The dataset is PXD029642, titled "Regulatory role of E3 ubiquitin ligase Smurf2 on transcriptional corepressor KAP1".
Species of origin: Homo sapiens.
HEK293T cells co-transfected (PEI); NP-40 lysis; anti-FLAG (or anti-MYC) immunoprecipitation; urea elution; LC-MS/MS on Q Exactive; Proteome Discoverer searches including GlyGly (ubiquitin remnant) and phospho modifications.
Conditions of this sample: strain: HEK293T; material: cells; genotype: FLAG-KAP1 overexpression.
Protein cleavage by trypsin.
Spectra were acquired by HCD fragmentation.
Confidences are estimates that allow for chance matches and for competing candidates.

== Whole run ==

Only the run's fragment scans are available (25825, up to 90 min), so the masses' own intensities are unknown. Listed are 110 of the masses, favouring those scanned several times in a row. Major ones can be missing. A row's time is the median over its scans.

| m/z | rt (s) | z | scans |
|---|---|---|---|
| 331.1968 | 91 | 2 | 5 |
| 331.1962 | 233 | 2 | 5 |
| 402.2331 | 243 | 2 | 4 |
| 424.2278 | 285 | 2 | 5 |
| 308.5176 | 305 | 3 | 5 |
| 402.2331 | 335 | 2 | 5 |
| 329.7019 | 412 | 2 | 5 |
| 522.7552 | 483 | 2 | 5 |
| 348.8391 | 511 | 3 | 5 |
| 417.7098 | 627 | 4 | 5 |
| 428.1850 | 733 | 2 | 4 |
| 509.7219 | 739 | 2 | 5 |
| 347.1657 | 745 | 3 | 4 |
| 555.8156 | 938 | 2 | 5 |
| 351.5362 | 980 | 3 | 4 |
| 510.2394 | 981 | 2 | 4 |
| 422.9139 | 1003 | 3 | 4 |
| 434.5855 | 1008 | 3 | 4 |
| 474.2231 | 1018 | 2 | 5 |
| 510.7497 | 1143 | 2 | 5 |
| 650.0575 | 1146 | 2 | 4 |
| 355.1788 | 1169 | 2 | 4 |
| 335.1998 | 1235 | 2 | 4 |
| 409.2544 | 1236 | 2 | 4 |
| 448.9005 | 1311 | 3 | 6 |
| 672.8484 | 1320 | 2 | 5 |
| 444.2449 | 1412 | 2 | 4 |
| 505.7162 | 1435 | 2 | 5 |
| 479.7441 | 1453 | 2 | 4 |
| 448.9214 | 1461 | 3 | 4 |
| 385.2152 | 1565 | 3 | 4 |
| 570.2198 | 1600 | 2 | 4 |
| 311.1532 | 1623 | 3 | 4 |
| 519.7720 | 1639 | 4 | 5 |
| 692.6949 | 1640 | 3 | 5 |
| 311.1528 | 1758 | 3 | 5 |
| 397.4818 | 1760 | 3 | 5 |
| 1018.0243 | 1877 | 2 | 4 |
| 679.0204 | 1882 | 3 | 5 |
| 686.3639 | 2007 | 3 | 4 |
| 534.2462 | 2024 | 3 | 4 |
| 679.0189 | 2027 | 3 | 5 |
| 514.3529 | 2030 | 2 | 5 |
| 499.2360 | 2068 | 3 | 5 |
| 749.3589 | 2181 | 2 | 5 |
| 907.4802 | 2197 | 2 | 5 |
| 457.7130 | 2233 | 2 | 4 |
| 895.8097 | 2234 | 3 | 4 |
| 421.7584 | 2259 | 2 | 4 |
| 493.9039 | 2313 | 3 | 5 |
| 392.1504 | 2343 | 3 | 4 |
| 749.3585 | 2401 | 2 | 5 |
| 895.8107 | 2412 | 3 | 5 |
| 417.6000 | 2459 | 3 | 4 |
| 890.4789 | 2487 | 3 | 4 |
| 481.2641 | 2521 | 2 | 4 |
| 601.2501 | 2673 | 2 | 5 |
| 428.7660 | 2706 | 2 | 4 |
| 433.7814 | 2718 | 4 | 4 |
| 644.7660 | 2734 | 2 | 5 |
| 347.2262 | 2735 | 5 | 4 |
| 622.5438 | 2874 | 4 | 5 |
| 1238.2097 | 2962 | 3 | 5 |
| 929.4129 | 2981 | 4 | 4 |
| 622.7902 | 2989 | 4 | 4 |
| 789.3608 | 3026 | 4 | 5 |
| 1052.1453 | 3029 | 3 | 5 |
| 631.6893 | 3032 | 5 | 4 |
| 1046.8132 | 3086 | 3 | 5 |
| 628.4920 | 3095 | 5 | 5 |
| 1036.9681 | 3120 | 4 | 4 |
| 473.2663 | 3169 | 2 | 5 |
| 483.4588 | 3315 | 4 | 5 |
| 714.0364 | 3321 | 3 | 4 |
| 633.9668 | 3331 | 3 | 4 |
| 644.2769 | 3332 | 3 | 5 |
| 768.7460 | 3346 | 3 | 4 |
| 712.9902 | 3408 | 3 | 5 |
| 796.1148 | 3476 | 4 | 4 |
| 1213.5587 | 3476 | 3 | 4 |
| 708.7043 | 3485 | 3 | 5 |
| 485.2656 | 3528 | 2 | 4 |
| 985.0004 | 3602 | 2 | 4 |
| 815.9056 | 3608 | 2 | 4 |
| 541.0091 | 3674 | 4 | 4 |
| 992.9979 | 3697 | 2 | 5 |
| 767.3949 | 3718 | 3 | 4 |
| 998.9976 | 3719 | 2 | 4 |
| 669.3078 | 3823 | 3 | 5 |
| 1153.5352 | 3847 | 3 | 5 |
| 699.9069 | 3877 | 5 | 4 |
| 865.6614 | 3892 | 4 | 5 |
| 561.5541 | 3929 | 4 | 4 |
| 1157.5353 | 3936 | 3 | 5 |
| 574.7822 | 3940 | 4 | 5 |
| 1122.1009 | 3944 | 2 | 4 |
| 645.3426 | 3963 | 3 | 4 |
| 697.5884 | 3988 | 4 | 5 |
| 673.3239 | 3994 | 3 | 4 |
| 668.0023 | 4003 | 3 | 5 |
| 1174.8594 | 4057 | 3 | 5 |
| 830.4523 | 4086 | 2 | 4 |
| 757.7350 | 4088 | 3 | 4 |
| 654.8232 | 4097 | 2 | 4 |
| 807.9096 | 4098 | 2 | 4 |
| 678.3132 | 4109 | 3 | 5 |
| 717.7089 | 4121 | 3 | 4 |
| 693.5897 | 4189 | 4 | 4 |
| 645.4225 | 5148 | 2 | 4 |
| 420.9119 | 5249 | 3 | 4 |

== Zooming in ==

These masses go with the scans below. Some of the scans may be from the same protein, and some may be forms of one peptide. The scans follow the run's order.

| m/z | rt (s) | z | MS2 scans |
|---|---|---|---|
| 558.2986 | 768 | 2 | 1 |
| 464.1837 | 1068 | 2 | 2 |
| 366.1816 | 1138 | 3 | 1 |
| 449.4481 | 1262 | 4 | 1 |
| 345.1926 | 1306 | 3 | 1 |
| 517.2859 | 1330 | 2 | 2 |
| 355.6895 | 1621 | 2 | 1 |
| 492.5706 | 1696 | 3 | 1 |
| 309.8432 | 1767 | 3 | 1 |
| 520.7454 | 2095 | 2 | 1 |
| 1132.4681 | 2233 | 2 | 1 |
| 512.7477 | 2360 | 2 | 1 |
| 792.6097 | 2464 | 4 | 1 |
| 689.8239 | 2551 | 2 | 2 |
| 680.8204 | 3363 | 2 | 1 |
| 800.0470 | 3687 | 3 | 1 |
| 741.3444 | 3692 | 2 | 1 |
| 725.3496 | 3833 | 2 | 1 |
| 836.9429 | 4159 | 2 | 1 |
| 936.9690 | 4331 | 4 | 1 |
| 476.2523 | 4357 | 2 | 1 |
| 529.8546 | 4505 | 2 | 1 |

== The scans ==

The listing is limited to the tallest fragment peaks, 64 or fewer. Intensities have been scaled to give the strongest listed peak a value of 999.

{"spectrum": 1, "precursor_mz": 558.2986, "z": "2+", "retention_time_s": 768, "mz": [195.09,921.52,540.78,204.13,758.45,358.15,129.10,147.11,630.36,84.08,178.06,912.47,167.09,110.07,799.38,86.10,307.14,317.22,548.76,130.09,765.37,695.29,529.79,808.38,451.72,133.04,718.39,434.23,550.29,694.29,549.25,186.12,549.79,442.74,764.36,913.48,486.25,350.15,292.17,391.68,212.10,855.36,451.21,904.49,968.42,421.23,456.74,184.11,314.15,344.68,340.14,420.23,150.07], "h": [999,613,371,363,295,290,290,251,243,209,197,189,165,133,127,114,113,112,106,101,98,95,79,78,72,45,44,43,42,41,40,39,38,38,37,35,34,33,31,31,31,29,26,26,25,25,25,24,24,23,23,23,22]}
Labelled peaks: 147.11 -> y1+ +K, 204.13 -> y2+ +G, 317.22 -> y3+ +I, 630.36 -> y6+ +GQQ, 758.45 -> y7+ +K, 921.52 -> y8+ +Y, 529.79 -> y9++ +H, 195.09 -> b2+ +GH, 358.15 -> b3+ +Y, 486.25 -> b4+ +K, 799.38 -> b7+ +GQQ, 912.47 -> b8+ +I, 456.74 -> b8++, 129.10 -> y1-H2O+, 130.09 -> y1-NH3+, 186.12 -> y2-H2O+, 904.49 -> y8-NH3+, 340.14 -> b3-H2O+, 391.68 -> b7-NH3++, 167.09 -> a2+, 549.79 -> p-NH3++, 292.17 -> internal YK, 314.15 -> internal GQQ, 84.08 -> imm. K-NH3, 86.10 -> imm. L/I, 110.07 -> imm. H, 550.29 -> p-NH3++ iso1
Assignment: GHYKGQQIGK [99%]
Protein: Large ribosomal subunit protein uL24 (RPL26, P61254) (or a close relative)

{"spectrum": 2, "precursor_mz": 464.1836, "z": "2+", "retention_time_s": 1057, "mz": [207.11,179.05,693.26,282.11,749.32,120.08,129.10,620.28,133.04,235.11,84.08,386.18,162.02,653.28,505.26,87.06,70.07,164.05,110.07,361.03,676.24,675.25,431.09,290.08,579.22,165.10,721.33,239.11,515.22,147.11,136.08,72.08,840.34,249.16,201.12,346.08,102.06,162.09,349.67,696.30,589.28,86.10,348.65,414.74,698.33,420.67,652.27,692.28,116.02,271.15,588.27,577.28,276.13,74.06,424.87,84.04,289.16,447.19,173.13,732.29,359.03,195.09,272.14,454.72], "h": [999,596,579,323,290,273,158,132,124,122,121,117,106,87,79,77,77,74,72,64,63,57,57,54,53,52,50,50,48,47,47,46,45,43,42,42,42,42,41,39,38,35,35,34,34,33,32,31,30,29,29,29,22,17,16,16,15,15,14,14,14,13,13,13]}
Labelled peaks: 179.05 -> y1+ +C[+57.0215], 579.22 -> y4+ +RN[+0.9840]E, 693.26 -> y5+ +N, 420.67 -> y6++ +F, 235.11 -> b2+ +SF, 505.26 -> b4+ +NR, 620.28 -> b5+ +N[+0.9840], 749.32 -> b6+ +E, 290.08 -> y2-H2O+, 675.25 -> y5-H2O+, 676.24 -> y5-NH3+, 732.29 -> b6-NH3+, 207.11 -> a2+, 721.33 -> a6+, 271.15 -> internal NR, 272.14 -> internal RN[+0.9840], 386.18 -> internal NRN[+0.9840], 515.22 -> internal NRN[+0.9840]E, 84.04 -> imm. E-H2O, 87.06 -> imm. N, 102.06 -> imm. E, 120.08 -> imm. F, 133.04 -> imm. C(cam)
Assignment: SFNRN[+0.9840]EC[+57.0215] [98%]

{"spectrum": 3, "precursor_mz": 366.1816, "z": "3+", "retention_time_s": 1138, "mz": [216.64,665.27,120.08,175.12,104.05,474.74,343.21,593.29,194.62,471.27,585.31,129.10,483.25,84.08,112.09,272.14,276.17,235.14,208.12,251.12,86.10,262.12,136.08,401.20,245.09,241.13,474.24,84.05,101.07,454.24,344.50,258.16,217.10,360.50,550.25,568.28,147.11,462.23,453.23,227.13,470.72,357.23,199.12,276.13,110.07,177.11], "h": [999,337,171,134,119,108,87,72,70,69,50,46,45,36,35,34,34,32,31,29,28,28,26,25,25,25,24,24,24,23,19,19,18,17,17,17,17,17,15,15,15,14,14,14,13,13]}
Labelled peaks: 175.12 -> y1+ +R, 216.64 -> y3++ +TR, 235.14 -> y5+++ +RD, 483.25 -> y7++ +FD, 550.25 -> b4+, 665.27 -> b5+ +D, 208.12 -> y3-NH3++, 401.20 -> y6-NH3++, 474.24 -> y7-H2O++, 474.74 -> y7-NH3++, 251.12 -> a2+, 360.50 -> p-NH3+++, 258.16 -> internal TR, 272.14 -> internal DR, 104.05 -> imm. M, 112.09 -> imm. R-NH3, 120.08 -> imm. F
Assignment: MFDRDTRR [90%]
Protein: Serine/threonine-protein phosphatase 2A 55 kDa regulatory subunit B delta isoform (PPP2R2D, Q66LE6)

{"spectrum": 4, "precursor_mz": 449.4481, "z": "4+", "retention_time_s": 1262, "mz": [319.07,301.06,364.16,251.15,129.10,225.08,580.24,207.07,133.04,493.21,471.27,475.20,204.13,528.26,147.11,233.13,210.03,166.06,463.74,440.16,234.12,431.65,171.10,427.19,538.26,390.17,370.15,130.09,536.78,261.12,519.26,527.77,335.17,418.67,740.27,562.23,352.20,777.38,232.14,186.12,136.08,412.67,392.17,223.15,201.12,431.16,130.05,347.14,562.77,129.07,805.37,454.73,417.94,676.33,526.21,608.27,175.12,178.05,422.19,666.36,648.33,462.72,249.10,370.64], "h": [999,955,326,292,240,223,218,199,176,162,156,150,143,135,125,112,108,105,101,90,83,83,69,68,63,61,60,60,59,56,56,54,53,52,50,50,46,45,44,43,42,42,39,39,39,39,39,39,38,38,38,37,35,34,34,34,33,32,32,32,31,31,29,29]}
Labelled peaks: 147.11 -> y1+ +K, 204.13 -> y2+ +G, 364.16 -> y3+ +C[+57.0215], 493.21 -> y4+ +E, 580.24 -> y5+ +S, 740.27 -> y6+ +C[+57.0215], 251.15 -> b2+ +IH, 352.20 -> b3+ +T, 538.26 -> b5+ +GE, 666.36 -> b6+ +K, 463.74 -> b8++ +PY, 528.26 -> b9++ +E, 608.27 -> b10++ +C[+57.0215], 129.10 -> y1-H2O+, 130.09 -> y1-NH3+, 186.12 -> y2-H2O+, 347.14 -> y3-NH3+, 475.20 -> y4-H2O+, 562.23 -> y5-H2O+, 454.73 -> b8-H2O++, 519.26 -> b9-H2O++, 223.15 -> a2+, 390.17 -> internal PYE, 133.04 -> imm. C(cam), 136.08 -> imm. Y
Assignment: IHTGEKPYEC[+57.0215]SEC[+57.0215]GK [90%]
Protein: Zinc finger protein 1 homolog (ZFP1, Q6P2D0) (or a close relative)

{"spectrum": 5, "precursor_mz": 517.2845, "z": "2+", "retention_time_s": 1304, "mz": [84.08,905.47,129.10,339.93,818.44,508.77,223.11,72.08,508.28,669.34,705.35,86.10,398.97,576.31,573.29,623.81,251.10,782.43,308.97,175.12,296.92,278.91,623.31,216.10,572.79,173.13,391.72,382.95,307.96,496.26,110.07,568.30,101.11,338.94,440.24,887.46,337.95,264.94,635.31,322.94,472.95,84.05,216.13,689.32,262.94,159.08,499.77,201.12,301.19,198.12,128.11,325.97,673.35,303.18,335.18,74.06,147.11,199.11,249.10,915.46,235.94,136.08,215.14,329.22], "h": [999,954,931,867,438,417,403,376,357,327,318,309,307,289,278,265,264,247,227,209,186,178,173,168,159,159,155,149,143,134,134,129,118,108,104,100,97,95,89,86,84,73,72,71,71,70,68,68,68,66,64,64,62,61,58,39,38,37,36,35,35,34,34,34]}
Labelled peaks: 175.12 -> y1+ +R, 576.31 -> y5+, 705.35 -> y6+ +E, 818.44 -> y7+ +L, 905.47 -> y8+ +S, 216.13 -> b2+ +KS, 329.22 -> b3+ +L, 887.46 -> y8-H2O+, 198.12 -> b2-H2O+, 199.11 -> b2-NH3+, 101.11 -> a1+, 508.28 -> p-H2O++, 508.77 -> p-NH3++, 84.05 -> imm. E-H2O, 84.08 -> imm. K-NH3, 86.10 -> imm. L/I
Assignment: KSLESINSR [99%]
Protein: Large ribosomal subunit protein eL30 (RPL30, P62888)

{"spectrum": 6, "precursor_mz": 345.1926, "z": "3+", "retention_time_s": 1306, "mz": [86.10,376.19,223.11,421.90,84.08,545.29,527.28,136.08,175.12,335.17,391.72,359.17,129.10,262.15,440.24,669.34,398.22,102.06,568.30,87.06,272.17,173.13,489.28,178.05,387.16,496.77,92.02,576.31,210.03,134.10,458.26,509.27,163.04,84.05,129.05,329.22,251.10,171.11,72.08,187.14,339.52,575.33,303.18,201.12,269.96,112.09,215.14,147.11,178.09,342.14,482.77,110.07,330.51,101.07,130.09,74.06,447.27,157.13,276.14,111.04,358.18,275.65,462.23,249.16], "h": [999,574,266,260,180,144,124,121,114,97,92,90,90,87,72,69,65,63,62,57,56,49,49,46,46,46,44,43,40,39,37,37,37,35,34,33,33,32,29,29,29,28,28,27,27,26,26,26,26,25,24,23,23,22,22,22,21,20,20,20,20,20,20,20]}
Same neutral mass as scan 5, at another charge and at about the same time. Recurring here: that scan's b3+, y1+ and y5+.
Labelled peaks: 175.12 -> y1+ +R, 262.15 -> y2+ +S, 376.19 -> y3+ +N, 489.28 -> y4+ +I, 576.31 -> y5+ +S, 329.22 -> b3+ +KSL, 458.26 -> b4+ +E, 545.29 -> b5+ +S, 358.18 -> y3-H2O+, 359.17 -> y3-NH3+, 527.28 -> b5-H2O+, 173.13 -> internal SL-CO, 201.12 -> internal SL, 84.05 -> imm. E-H2O, 84.08 -> imm. K-NH3, 86.10 -> imm. L/I, 87.06 -> imm. N, 102.06 -> imm. E, 112.09 -> imm. R-NH3
Assignment: KSLESINSR [99%]
Protein: Large ribosomal subunit protein eL30 (RPL30, P62888)

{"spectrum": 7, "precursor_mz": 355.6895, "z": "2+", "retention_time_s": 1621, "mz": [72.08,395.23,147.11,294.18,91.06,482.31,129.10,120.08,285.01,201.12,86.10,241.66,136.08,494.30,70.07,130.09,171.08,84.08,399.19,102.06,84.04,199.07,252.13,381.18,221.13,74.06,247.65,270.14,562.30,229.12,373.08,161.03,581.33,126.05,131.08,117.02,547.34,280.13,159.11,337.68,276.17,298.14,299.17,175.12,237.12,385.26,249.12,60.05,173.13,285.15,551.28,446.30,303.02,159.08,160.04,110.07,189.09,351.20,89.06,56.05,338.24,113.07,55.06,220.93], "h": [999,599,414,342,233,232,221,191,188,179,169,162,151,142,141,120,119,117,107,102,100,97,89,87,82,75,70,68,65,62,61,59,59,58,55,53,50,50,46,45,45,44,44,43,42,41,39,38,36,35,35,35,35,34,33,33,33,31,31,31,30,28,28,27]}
Labelled peaks: none made
Assignment: unidentified

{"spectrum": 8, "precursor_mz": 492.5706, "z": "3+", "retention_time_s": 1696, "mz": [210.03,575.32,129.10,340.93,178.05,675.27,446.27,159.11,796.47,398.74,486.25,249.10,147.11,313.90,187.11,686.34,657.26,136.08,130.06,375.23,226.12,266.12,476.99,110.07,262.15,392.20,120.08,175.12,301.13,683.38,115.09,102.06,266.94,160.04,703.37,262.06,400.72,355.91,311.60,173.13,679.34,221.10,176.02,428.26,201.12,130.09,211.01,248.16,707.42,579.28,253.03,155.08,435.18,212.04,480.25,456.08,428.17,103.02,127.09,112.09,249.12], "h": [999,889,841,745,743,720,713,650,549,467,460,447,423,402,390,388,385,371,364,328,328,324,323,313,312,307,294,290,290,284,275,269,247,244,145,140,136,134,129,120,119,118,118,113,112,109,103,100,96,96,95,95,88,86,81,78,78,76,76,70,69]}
Labelled peaks: 175.12 -> y1+ +R, 262.15 -> y2+ +S, 375.23 -> y3+ +L, 446.27 -> y4+ +A, 575.32 -> y5+ +E, 703.37 -> y6+ +Q, 400.72 -> y7++ +P, 301.13 -> b2+ +YH, 675.27 -> b6+, 428.26 -> y4-H2O+, 686.34 -> y6-NH3+, 392.20 -> y7-NH3++, 657.26 -> b6-H2O+, 102.06 -> imm. E, 110.07 -> imm. H, 112.09 -> imm. R-NH3, 136.08 -> imm. Y
Assignment: YHETSGPQEALSR picked at isotope +1 [99%]
Protein: Zinc finger protein 197 (ZNF197, O14709)

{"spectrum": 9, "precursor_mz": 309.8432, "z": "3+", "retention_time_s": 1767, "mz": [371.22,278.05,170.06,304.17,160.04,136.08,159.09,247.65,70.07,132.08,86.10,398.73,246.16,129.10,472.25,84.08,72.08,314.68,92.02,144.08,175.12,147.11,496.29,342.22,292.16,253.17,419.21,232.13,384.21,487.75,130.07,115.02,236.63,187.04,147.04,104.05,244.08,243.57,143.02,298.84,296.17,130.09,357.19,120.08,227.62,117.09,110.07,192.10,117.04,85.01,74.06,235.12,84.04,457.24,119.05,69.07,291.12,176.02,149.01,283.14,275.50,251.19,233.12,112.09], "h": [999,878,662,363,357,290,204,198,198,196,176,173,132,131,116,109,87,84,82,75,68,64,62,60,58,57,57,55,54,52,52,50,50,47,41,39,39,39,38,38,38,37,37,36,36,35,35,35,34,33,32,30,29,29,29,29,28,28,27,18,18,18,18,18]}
Labelled peaks: 175.12 -> y1+ +R, 246.16 -> y2+ +A, 472.25 -> y4+ +PE, 236.63 -> y4++, 314.68 -> y5++ +R, 371.22 -> y6++ +L, 357.19 -> y3-H2O+, 227.62 -> y4-H2O++, 304.17 -> p-NH3+++, 496.29 -> internal LRPE, 70.07 -> imm. P, 84.04 -> imm. E-H2O, 86.10 -> imm. L/I, 112.09 -> imm. R-NH3, 159.09 -> imm. W
Assignment: WLRPEAR [98%]
Protein: Zinc finger protein 197 (ZNF197, O14709) (or a close relative)

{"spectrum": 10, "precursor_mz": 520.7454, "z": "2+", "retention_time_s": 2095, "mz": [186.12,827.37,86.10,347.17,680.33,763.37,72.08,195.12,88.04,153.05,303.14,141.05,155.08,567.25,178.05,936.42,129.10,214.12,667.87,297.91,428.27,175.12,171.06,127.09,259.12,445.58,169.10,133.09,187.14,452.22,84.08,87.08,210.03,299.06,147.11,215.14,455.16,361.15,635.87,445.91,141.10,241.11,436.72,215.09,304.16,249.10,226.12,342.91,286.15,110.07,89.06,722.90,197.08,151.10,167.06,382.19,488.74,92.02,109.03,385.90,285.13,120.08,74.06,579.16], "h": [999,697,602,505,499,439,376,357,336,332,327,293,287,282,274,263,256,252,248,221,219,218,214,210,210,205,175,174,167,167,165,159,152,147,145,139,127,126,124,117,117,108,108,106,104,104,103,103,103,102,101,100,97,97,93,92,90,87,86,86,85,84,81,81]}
Labelled peaks: 175.12 -> y1+ +R, 452.22 -> y3+ +NY, 567.25 -> y4+ +D, 680.33 -> y5+ +L, 827.37 -> y6+ +M[+15.9949], 214.12 -> b2+ +NV, 361.15 -> b3+ +M[+15.9949], 763.37 -> y6-CH4SO+, 186.12 -> a2+, 488.74 -> p-CH4SO++, 72.08 -> imm. V, 86.10 -> imm. L/I, 88.04 -> imm. D
Assignment: NVM[+15.9949]LDNYR [99%]
Protein: Zinc finger protein 273 (ZNF273, Q14593) (or a close relative)

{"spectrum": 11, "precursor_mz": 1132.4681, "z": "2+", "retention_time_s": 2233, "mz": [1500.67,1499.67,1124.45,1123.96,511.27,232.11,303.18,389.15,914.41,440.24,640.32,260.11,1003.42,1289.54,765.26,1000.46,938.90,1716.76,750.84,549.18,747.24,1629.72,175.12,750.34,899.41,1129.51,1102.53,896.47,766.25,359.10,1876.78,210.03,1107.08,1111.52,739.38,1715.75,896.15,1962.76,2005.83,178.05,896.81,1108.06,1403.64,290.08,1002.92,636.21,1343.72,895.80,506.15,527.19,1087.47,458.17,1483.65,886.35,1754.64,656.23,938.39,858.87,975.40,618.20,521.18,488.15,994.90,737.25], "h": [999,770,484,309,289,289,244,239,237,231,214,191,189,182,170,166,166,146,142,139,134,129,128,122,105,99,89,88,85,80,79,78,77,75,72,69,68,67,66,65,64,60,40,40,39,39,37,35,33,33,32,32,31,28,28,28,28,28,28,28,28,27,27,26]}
Labelled peaks: none made
Assignment: unidentified

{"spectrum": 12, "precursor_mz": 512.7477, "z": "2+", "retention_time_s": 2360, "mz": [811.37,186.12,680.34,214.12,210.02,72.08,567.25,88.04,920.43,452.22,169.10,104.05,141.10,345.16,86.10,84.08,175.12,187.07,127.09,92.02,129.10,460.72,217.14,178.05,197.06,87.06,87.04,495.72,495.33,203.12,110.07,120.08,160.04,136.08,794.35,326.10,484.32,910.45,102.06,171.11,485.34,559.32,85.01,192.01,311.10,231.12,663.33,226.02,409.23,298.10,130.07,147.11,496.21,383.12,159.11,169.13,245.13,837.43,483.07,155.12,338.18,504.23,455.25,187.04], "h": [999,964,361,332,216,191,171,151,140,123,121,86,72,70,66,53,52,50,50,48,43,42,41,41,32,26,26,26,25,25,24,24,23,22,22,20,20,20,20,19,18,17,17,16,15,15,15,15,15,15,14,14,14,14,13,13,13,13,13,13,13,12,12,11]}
Against scan 10, this peptide measures about 16.00 Da lighter. Shared peaks include scan 10's b2+, y1+, y3+, y4+ and y5+. Shifted by that mass: that scan's b3+ to 345.16, y6+ to 811.37.
Labelled peaks: 175.12 -> y1+ +R, 338.18 -> y2+ +Y, 452.22 -> y3+ +N, 567.25 -> y4+ +D, 680.34 -> y5+ +L, 811.37 -> y6+ +M, 214.12 -> b2+ +NV, 345.16 -> b3+ +M, 794.35 -> y6-NH3+, 87.06 -> a1+, 186.12 -> a2+, 504.23 -> p-NH3++, 203.12 -> internal VM-CO, 217.14 -> internal ML-CO, 231.12 -> internal VM, 245.13 -> internal ML, 72.08 -> imm. V, 86.10 -> imm. L/I, 88.04 -> imm. D, 104.05 -> imm. M, 136.08 -> imm. Y
Assignment: NVMLDNYR [99%]
Protein: Zinc finger protein 273 (ZNF273, Q14593) (or a close relative)

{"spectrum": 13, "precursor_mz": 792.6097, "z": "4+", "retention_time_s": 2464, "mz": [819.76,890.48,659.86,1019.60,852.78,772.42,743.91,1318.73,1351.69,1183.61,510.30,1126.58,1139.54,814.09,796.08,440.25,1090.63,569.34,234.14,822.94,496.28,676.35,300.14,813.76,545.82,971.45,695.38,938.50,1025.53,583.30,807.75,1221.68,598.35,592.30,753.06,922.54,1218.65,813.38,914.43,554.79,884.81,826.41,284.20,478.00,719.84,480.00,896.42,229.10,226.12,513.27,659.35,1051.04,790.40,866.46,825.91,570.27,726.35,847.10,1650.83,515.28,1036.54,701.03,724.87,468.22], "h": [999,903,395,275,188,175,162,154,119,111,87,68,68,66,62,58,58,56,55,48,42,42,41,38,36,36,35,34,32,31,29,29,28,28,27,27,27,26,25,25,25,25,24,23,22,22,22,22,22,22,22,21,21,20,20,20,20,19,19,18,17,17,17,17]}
Labelled peaks: none made
Assignment: not identified

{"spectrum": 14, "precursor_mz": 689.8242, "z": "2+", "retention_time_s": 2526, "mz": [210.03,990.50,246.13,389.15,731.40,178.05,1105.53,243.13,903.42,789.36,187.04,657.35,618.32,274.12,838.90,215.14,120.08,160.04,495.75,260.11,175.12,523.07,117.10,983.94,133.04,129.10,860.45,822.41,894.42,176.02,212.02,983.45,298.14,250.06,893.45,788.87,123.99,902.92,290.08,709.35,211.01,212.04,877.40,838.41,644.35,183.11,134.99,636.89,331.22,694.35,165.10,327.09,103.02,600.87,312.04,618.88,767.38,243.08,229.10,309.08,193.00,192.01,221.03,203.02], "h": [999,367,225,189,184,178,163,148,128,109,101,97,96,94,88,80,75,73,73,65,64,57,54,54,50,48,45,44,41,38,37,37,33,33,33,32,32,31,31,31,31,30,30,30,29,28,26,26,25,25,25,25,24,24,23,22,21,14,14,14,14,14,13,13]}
Labelled peaks: 175.12 -> y1+ +R, 694.35 -> y5+, 822.41 -> y6+ +Q, 893.45 -> y7+ +A, 990.50 -> y8+ +P, 495.75 -> y8++, 1105.53 -> y9+ +D, 274.12 -> b2+ +C[+57.0215]L, 389.15 -> b3+ +D, 133.04 -> a1+, 246.13 -> a2+
Assignment: C[+57.0215]LDPAQQN[+0.9840]LYR [55%]; alternatively C[+57.0215]LDPAQQ[+0.9840]NLYR [40%]
Same sequence; the site is what is uncertain.
Protein: Zinc finger protein 732 (ZNF732, B4DXR9) (or a close relative)

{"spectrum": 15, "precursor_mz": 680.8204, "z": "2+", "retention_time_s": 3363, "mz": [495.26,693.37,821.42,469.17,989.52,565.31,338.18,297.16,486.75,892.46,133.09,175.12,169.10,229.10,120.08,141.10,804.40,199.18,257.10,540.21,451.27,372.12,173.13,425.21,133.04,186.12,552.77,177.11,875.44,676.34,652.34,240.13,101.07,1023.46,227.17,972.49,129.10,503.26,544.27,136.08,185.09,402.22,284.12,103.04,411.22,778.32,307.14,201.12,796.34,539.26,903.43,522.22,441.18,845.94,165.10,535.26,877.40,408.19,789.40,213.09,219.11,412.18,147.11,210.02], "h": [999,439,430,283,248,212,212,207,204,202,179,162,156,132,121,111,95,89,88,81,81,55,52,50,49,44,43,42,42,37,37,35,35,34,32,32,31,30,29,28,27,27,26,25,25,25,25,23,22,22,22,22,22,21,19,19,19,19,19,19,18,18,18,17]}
Labelled peaks: 175.12 -> y1+ +R, 338.18 -> y2+ +Y, 451.27 -> y3+ +L, 565.31 -> y4+ +N, 693.37 -> y5+ +Q, 821.42 -> y6+ +Q, 411.22 -> y6++, 892.46 -> y7+ +A, 989.52 -> y8+ +P, 495.26 -> y8++, 552.77 -> y9++ +D, 257.10 -> b2+ +C[+39.9949]L, 372.12 -> b3+ +D, 469.17 -> b4+ +P, 540.21 -> b5+ +A, 796.34 -> b7+ +QQ, 1023.46 -> b9+ +NL, 676.34 -> y5-NH3+, 804.40 -> y6-NH3+, 875.44 -> y7-NH3+, 972.49 -> y8-NH3+, 486.75 -> y8-NH3++, 544.27 -> y9-NH3++, 778.32 -> b7-H2O+, 229.10 -> a2+, 441.18 -> a4+, 141.10 -> internal PA-CO, 169.10 -> internal PA, 185.09 -> internal DP-CO, 213.09 -> internal DP, 284.12 -> internal DPA, 297.16 -> internal PAQ, 412.18 -> internal DPAQ, 425.21 -> internal PAQQ, 539.26 -> internal PAQQN, 652.34 -> internal PAQQNL, 101.07 -> imm. Q, 136.08 -> imm. Y
Assignment: C[+39.9949]LDPAQQNLYR [75%]; alternatively another sequence or form [25%]
Protein: Zinc finger protein 732 (ZNF732, B4DXR9) (or a close relative), if the peptide is right

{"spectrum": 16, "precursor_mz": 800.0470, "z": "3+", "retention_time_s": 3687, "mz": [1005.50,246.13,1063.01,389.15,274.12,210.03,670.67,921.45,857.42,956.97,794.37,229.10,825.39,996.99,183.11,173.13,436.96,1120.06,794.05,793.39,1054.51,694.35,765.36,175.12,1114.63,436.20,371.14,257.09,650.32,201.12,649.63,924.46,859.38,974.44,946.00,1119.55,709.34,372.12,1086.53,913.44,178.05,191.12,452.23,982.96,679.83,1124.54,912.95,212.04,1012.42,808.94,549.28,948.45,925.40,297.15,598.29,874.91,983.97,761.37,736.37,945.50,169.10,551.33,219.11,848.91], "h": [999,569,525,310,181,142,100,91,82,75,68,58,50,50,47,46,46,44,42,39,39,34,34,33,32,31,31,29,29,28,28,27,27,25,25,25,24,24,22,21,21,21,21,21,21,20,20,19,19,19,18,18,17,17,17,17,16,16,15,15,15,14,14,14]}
Labelled peaks: 175.12 -> y1+ +R, 452.23 -> y3+ +NY, 694.35 -> y5+ +LE, 825.39 -> y6+ +M, 924.46 -> y7+ +V, 598.29 -> y9++ +RD, 679.83 -> y10++ +Y, 736.37 -> y11++ +L, 793.39 -> y12++ +N, 857.42 -> y13++ +Q, 921.45 -> y14++ +Q, 956.97 -> y15++ +A, 1005.50 -> y16++ +P, 670.67 -> y16+++, 1063.01 -> y17++ +D, 1119.55 -> y18++ +L, 274.12 -> b2+ +C[+57.0215]L, 389.15 -> b3+ +D, 848.91 -> y13-NH3++, 948.45 -> y15-NH3++, 371.14 -> b3-H2O+, 246.13 -> a2+, 794.05 -> p-H2O+++, 794.37 -> p-NH3+++, 169.10 -> internal PA, 297.15 -> internal PAQ, 1120.06 -> y18++ iso1
Assignment: C[+57.0215]LDPAQQNLYRDVMLENYR [99%]
Protein: Zinc finger protein 732 (ZNF732, B4DXR9) (or a close relative)

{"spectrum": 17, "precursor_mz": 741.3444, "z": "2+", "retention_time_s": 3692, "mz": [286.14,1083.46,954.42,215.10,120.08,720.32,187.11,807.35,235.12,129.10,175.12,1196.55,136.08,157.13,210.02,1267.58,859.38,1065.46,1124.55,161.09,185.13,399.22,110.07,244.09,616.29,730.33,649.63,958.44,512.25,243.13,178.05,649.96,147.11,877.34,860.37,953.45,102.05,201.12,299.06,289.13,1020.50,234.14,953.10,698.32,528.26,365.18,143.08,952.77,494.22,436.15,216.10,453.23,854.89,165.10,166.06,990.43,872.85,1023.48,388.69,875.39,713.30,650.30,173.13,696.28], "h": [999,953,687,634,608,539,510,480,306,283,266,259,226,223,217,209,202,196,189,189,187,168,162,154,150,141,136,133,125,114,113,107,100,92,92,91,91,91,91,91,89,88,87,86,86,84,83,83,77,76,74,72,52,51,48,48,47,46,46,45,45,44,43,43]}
Labelled peaks: 147.11 -> y1+ +K, 365.18 -> y2+ +W[+31.9898], 494.22 -> y3+ +E, 720.32 -> y5+ +PE, 807.35 -> y6+ +S, 954.42 -> y7+ +F, 1083.46 -> y8+ +E, 1196.55 -> y9+ +I, 1267.58 -> y10+ +A, 215.10 -> b2+ +DV, 286.14 -> b3+ +A, 399.22 -> b4+ +I, 528.26 -> b5+ +E, 129.10 -> y1-H2O+, 1065.46 -> y8-H2O+, 187.11 -> a2+, 157.13 -> internal AI-CO, 185.13 -> internal AI, 243.13 -> internal IE, 102.05 -> imm. E, 120.08 -> imm. F
Assignment: DVAIEFSPEEW[+31.9898]K [90%]
Protein: Zinc finger protein 732 (ZNF732, B4DXR9) (or a close relative)

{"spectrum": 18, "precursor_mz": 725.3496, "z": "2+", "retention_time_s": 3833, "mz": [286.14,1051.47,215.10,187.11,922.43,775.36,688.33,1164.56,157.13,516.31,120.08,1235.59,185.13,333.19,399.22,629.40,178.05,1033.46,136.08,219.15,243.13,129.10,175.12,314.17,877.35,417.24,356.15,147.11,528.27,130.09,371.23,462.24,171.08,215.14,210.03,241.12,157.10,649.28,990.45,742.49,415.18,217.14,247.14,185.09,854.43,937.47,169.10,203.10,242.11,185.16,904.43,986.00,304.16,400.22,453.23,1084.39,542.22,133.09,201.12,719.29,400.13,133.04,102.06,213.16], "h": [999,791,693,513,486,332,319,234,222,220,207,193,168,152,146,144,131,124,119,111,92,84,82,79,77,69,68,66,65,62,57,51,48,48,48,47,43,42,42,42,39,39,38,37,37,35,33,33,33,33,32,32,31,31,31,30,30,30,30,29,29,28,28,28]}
Relative to scan 17, this peptide measures about 31.99 Da lighter. The peaks in common include that scan's b2+, b3+, b4+, b5+ and y1+. Shifted by that mass: that scan's y2+ to 333.19, y3+ to 462.24, y5+ to 688.33, y6+ to 775.36, y7+ to 922.43.
Labelled peaks: 147.11 -> y1+ +K, 333.19 -> y2+ +W, 462.24 -> y3+ +E, 688.33 -> y5+ +PE, 775.36 -> y6+ +S, 922.43 -> y7+ +F, 1051.47 -> y8+ +E, 1164.56 -> y9+ +I, 1235.59 -> y10+ +A, 215.10 -> b2+ +DV, 286.14 -> b3+ +A, 399.22 -> b4+ +I, 528.27 -> b5+ +E, 129.10 -> y1-H2O+, 130.09 -> y1-NH3+, 904.43 -> y7-H2O+, 1033.46 -> y8-H2O+, 187.11 -> a2+, 371.23 -> a4+, 157.10 -> internal SP-CO, 157.13 -> internal AI-CO, 185.09 -> internal SP, 185.13 -> internal AI, 215.14 -> internal IE-CO, 243.13 -> internal IE, 314.17 -> internal AIE, 356.15 -> internal PEE, 542.22 -> internal PEEW, 102.06 -> imm. E, 120.08 -> imm. F
Assignment: DVAIEFSPEEWK [99%]
Protein: Zinc finger protein 732 (ZNF732, B4DXR9) (or a close relative)

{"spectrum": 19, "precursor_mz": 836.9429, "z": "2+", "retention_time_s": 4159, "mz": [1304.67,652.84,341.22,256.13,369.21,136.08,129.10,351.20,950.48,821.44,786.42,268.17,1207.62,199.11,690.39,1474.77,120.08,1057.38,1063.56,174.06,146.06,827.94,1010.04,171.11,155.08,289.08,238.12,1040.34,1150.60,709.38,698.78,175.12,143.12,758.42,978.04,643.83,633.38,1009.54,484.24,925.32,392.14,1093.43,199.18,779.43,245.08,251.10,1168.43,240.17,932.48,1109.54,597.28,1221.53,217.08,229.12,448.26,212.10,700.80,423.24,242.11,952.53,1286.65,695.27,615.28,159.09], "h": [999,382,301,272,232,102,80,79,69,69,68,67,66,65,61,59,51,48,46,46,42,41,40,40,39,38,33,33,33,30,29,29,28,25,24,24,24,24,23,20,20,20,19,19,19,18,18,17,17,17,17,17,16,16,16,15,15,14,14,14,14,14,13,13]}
Labelled peaks: 175.12 -> y1+ +R, 423.24 -> y3+ +TF, 633.38 -> y5+ +PL, 690.39 -> y6+ +G, 821.44 -> y7+ +M, 950.48 -> y8+ +E, 1063.56 -> y9+ +L, 1150.60 -> y10+ +S, 1207.62 -> y11+ +G, 1304.67 -> y12+ +P, 652.84 -> y12++, 709.38 -> y13++ +L, 1474.77 -> y14+ +G, 786.42 -> y15++ +P, 199.11 -> b2+ +TP, 256.13 -> b3+ +G, 369.21 -> b4+ +L, 1286.65 -> y12-H2O+, 643.83 -> y12-H2O++, 238.12 -> b3-H2O+, 351.20 -> b4-H2O+, 448.26 -> b5-H2O+, 171.11 -> a2+, 341.22 -> a4+, 827.94 -> p-H2O++, 155.08 -> internal PG, 242.11 -> internal PGS, 268.17 -> internal PGL, 484.24 -> internal PGSLE, 615.28 -> internal PGSLEM, 120.08 -> imm. F
Assignment: TPGLPGSLEMGPLTFR [99%]
Protein: Zinc finger protein 273 (ZNF273, Q14593)

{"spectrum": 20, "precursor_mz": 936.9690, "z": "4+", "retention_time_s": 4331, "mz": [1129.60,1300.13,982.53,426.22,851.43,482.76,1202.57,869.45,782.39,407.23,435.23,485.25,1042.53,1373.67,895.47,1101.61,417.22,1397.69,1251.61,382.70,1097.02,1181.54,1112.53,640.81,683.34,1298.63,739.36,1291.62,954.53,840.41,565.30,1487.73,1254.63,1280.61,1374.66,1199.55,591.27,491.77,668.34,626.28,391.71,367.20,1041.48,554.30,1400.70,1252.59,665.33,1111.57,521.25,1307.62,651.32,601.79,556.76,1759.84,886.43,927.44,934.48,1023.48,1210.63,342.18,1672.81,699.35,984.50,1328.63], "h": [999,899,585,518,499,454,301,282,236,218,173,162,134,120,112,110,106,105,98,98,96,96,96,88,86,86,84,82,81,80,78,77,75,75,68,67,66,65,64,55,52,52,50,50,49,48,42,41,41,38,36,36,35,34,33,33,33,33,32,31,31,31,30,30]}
Labelled peaks: none made
Assignment: unidentified

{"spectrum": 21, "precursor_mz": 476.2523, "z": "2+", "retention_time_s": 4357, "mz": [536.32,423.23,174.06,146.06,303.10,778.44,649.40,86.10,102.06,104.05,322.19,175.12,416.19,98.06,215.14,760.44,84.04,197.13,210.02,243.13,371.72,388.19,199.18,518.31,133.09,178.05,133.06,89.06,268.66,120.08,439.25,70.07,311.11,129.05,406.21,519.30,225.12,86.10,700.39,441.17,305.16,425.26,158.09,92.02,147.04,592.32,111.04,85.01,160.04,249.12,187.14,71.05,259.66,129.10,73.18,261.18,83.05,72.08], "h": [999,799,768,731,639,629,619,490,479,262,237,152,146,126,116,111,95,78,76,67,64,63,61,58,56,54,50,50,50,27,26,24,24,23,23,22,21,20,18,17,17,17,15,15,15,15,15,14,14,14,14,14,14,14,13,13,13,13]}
Labelled peaks: 175.12 -> y1+ +R, 322.19 -> y2+ +F, 423.23 -> y3+ +T, 536.32 -> y4+ +L, 268.66 -> y4++, 649.40 -> y5+ +L, 778.44 -> y6+ +E, 174.06 -> b1+ +[+42.0106]-M, 303.10 -> b2+ +E, 416.19 -> b3+ +L, 158.09 -> y1-NH3+, 305.16 -> y2-NH3+, 406.21 -> y3-NH3+, 518.31 -> y4-H2O+, 519.30 -> y4-NH3+, 259.66 -> y4-H2O++, 760.44 -> y6-H2O+, 146.06 -> a1+, 388.19 -> a3+, 187.14 -> internal LT-CO, 197.13 -> internal LT-H2O, 215.14 -> internal LT, 225.12 -> internal EL-H2O, 243.13 -> internal EL, 249.12 -> internal TF, 84.04 -> imm. E-H2O, 86.10 -> imm. L/I, 102.06 -> imm. E, 104.05 -> imm. M, 120.08 -> imm. F
Assignment: [+42.0106]-MELLTFR [99%]
Protein: Zinc finger protein 732 (ZNF732, B4DXR9) (or a close relative)

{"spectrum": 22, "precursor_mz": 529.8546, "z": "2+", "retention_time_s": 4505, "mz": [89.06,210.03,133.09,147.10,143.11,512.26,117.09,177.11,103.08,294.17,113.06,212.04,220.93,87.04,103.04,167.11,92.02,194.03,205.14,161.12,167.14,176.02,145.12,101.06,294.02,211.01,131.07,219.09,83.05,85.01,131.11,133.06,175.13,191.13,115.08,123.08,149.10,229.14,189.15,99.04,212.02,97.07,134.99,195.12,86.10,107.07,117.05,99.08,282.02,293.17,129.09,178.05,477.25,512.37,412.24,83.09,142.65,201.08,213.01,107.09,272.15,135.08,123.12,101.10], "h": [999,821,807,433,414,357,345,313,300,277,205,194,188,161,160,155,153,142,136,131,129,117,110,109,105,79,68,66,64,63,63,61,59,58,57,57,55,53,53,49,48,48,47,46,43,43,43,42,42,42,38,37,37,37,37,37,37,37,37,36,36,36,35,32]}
Labelled peaks: none made
Assignment: no reliable match

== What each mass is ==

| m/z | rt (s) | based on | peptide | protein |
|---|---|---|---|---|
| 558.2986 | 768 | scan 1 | GHYKGQQIGK | RPL26 (or a close relative) |
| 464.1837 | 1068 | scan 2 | SFNRN[+0.9840]EC[+57.0215] | - |
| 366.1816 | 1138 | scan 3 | MFDRDTRR | PPP2R2D |
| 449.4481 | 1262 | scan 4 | IHTGEKPYEC[+57.0215]SEC[+57.0215]GK | ZFP1 (or a close relative) |
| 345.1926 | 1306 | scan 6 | KSLESINSR | RPL30 |
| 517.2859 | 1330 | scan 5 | KSLESINSR | RPL30 |
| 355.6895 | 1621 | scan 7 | not assigned | - |
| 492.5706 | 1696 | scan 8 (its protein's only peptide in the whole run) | YHETSGPQEALSR picked at isotope +1 | ZNF197 (rests on one peptide) |
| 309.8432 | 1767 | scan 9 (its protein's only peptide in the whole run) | WLRPEAR | ZNF197 (or a close relative) (rests on one peptide) |
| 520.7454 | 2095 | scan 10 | NVM[+15.9949]LDNYR | ZNF273 (or a close relative) |
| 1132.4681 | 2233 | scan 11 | not assigned | - |
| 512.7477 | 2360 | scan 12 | NVMLDNYR | ZNF273 (or a close relative) |
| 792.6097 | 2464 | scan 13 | not assigned | - |
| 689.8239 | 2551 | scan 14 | C[+57.0215]LDPAQQN[+0.9840]LYR (site uncertain) | ZNF732 (or a close relative) |
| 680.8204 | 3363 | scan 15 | C[+39.9949]LDPAQQNLYR (uncertain) | ZNF732 (or a close relative), if the peptide is right |
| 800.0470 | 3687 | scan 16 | C[+57.0215]LDPAQQNLYRDVMLENYR | ZNF732 (or a close relative) |
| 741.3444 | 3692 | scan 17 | DVAIEFSPEEW[+31.9898]K | ZNF732 (or a close relative) |
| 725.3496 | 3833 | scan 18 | DVAIEFSPEEWK | ZNF732 (or a close relative) |
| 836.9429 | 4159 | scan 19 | TPGLPGSLEMGPLTFR | ZNF273 |
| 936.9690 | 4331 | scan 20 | not assigned | - |
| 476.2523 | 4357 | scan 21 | [+42.0106]-MELLTFR | ZNF732 (or a close relative) |
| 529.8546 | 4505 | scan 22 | not assigned | - |

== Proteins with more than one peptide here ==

- Scans 8 and 9: 2 peptides of Zinc finger protein 197 (ZNF197, O14709). These scans cover residues 50-62 and 70-76 of its 1029 residues. 1 of the peptides could also come from a close relative.
- Scans 10, 12 and 19: 2 peptides of Zinc finger protein 273 (ZNF273, Q14593). These scans cover residues 25-40 and 64-71 of its 569 residues. 1 of the peptides could also come from a close relative.
- Scans 14, 16, 17, 18 and 21: 4 peptides of Zinc finger protein 732 (ZNF732, B4DXR9). These scans cover residues 1-38 of its 585 residues. Each could also come from a close relative. Scan 15 may belong here too.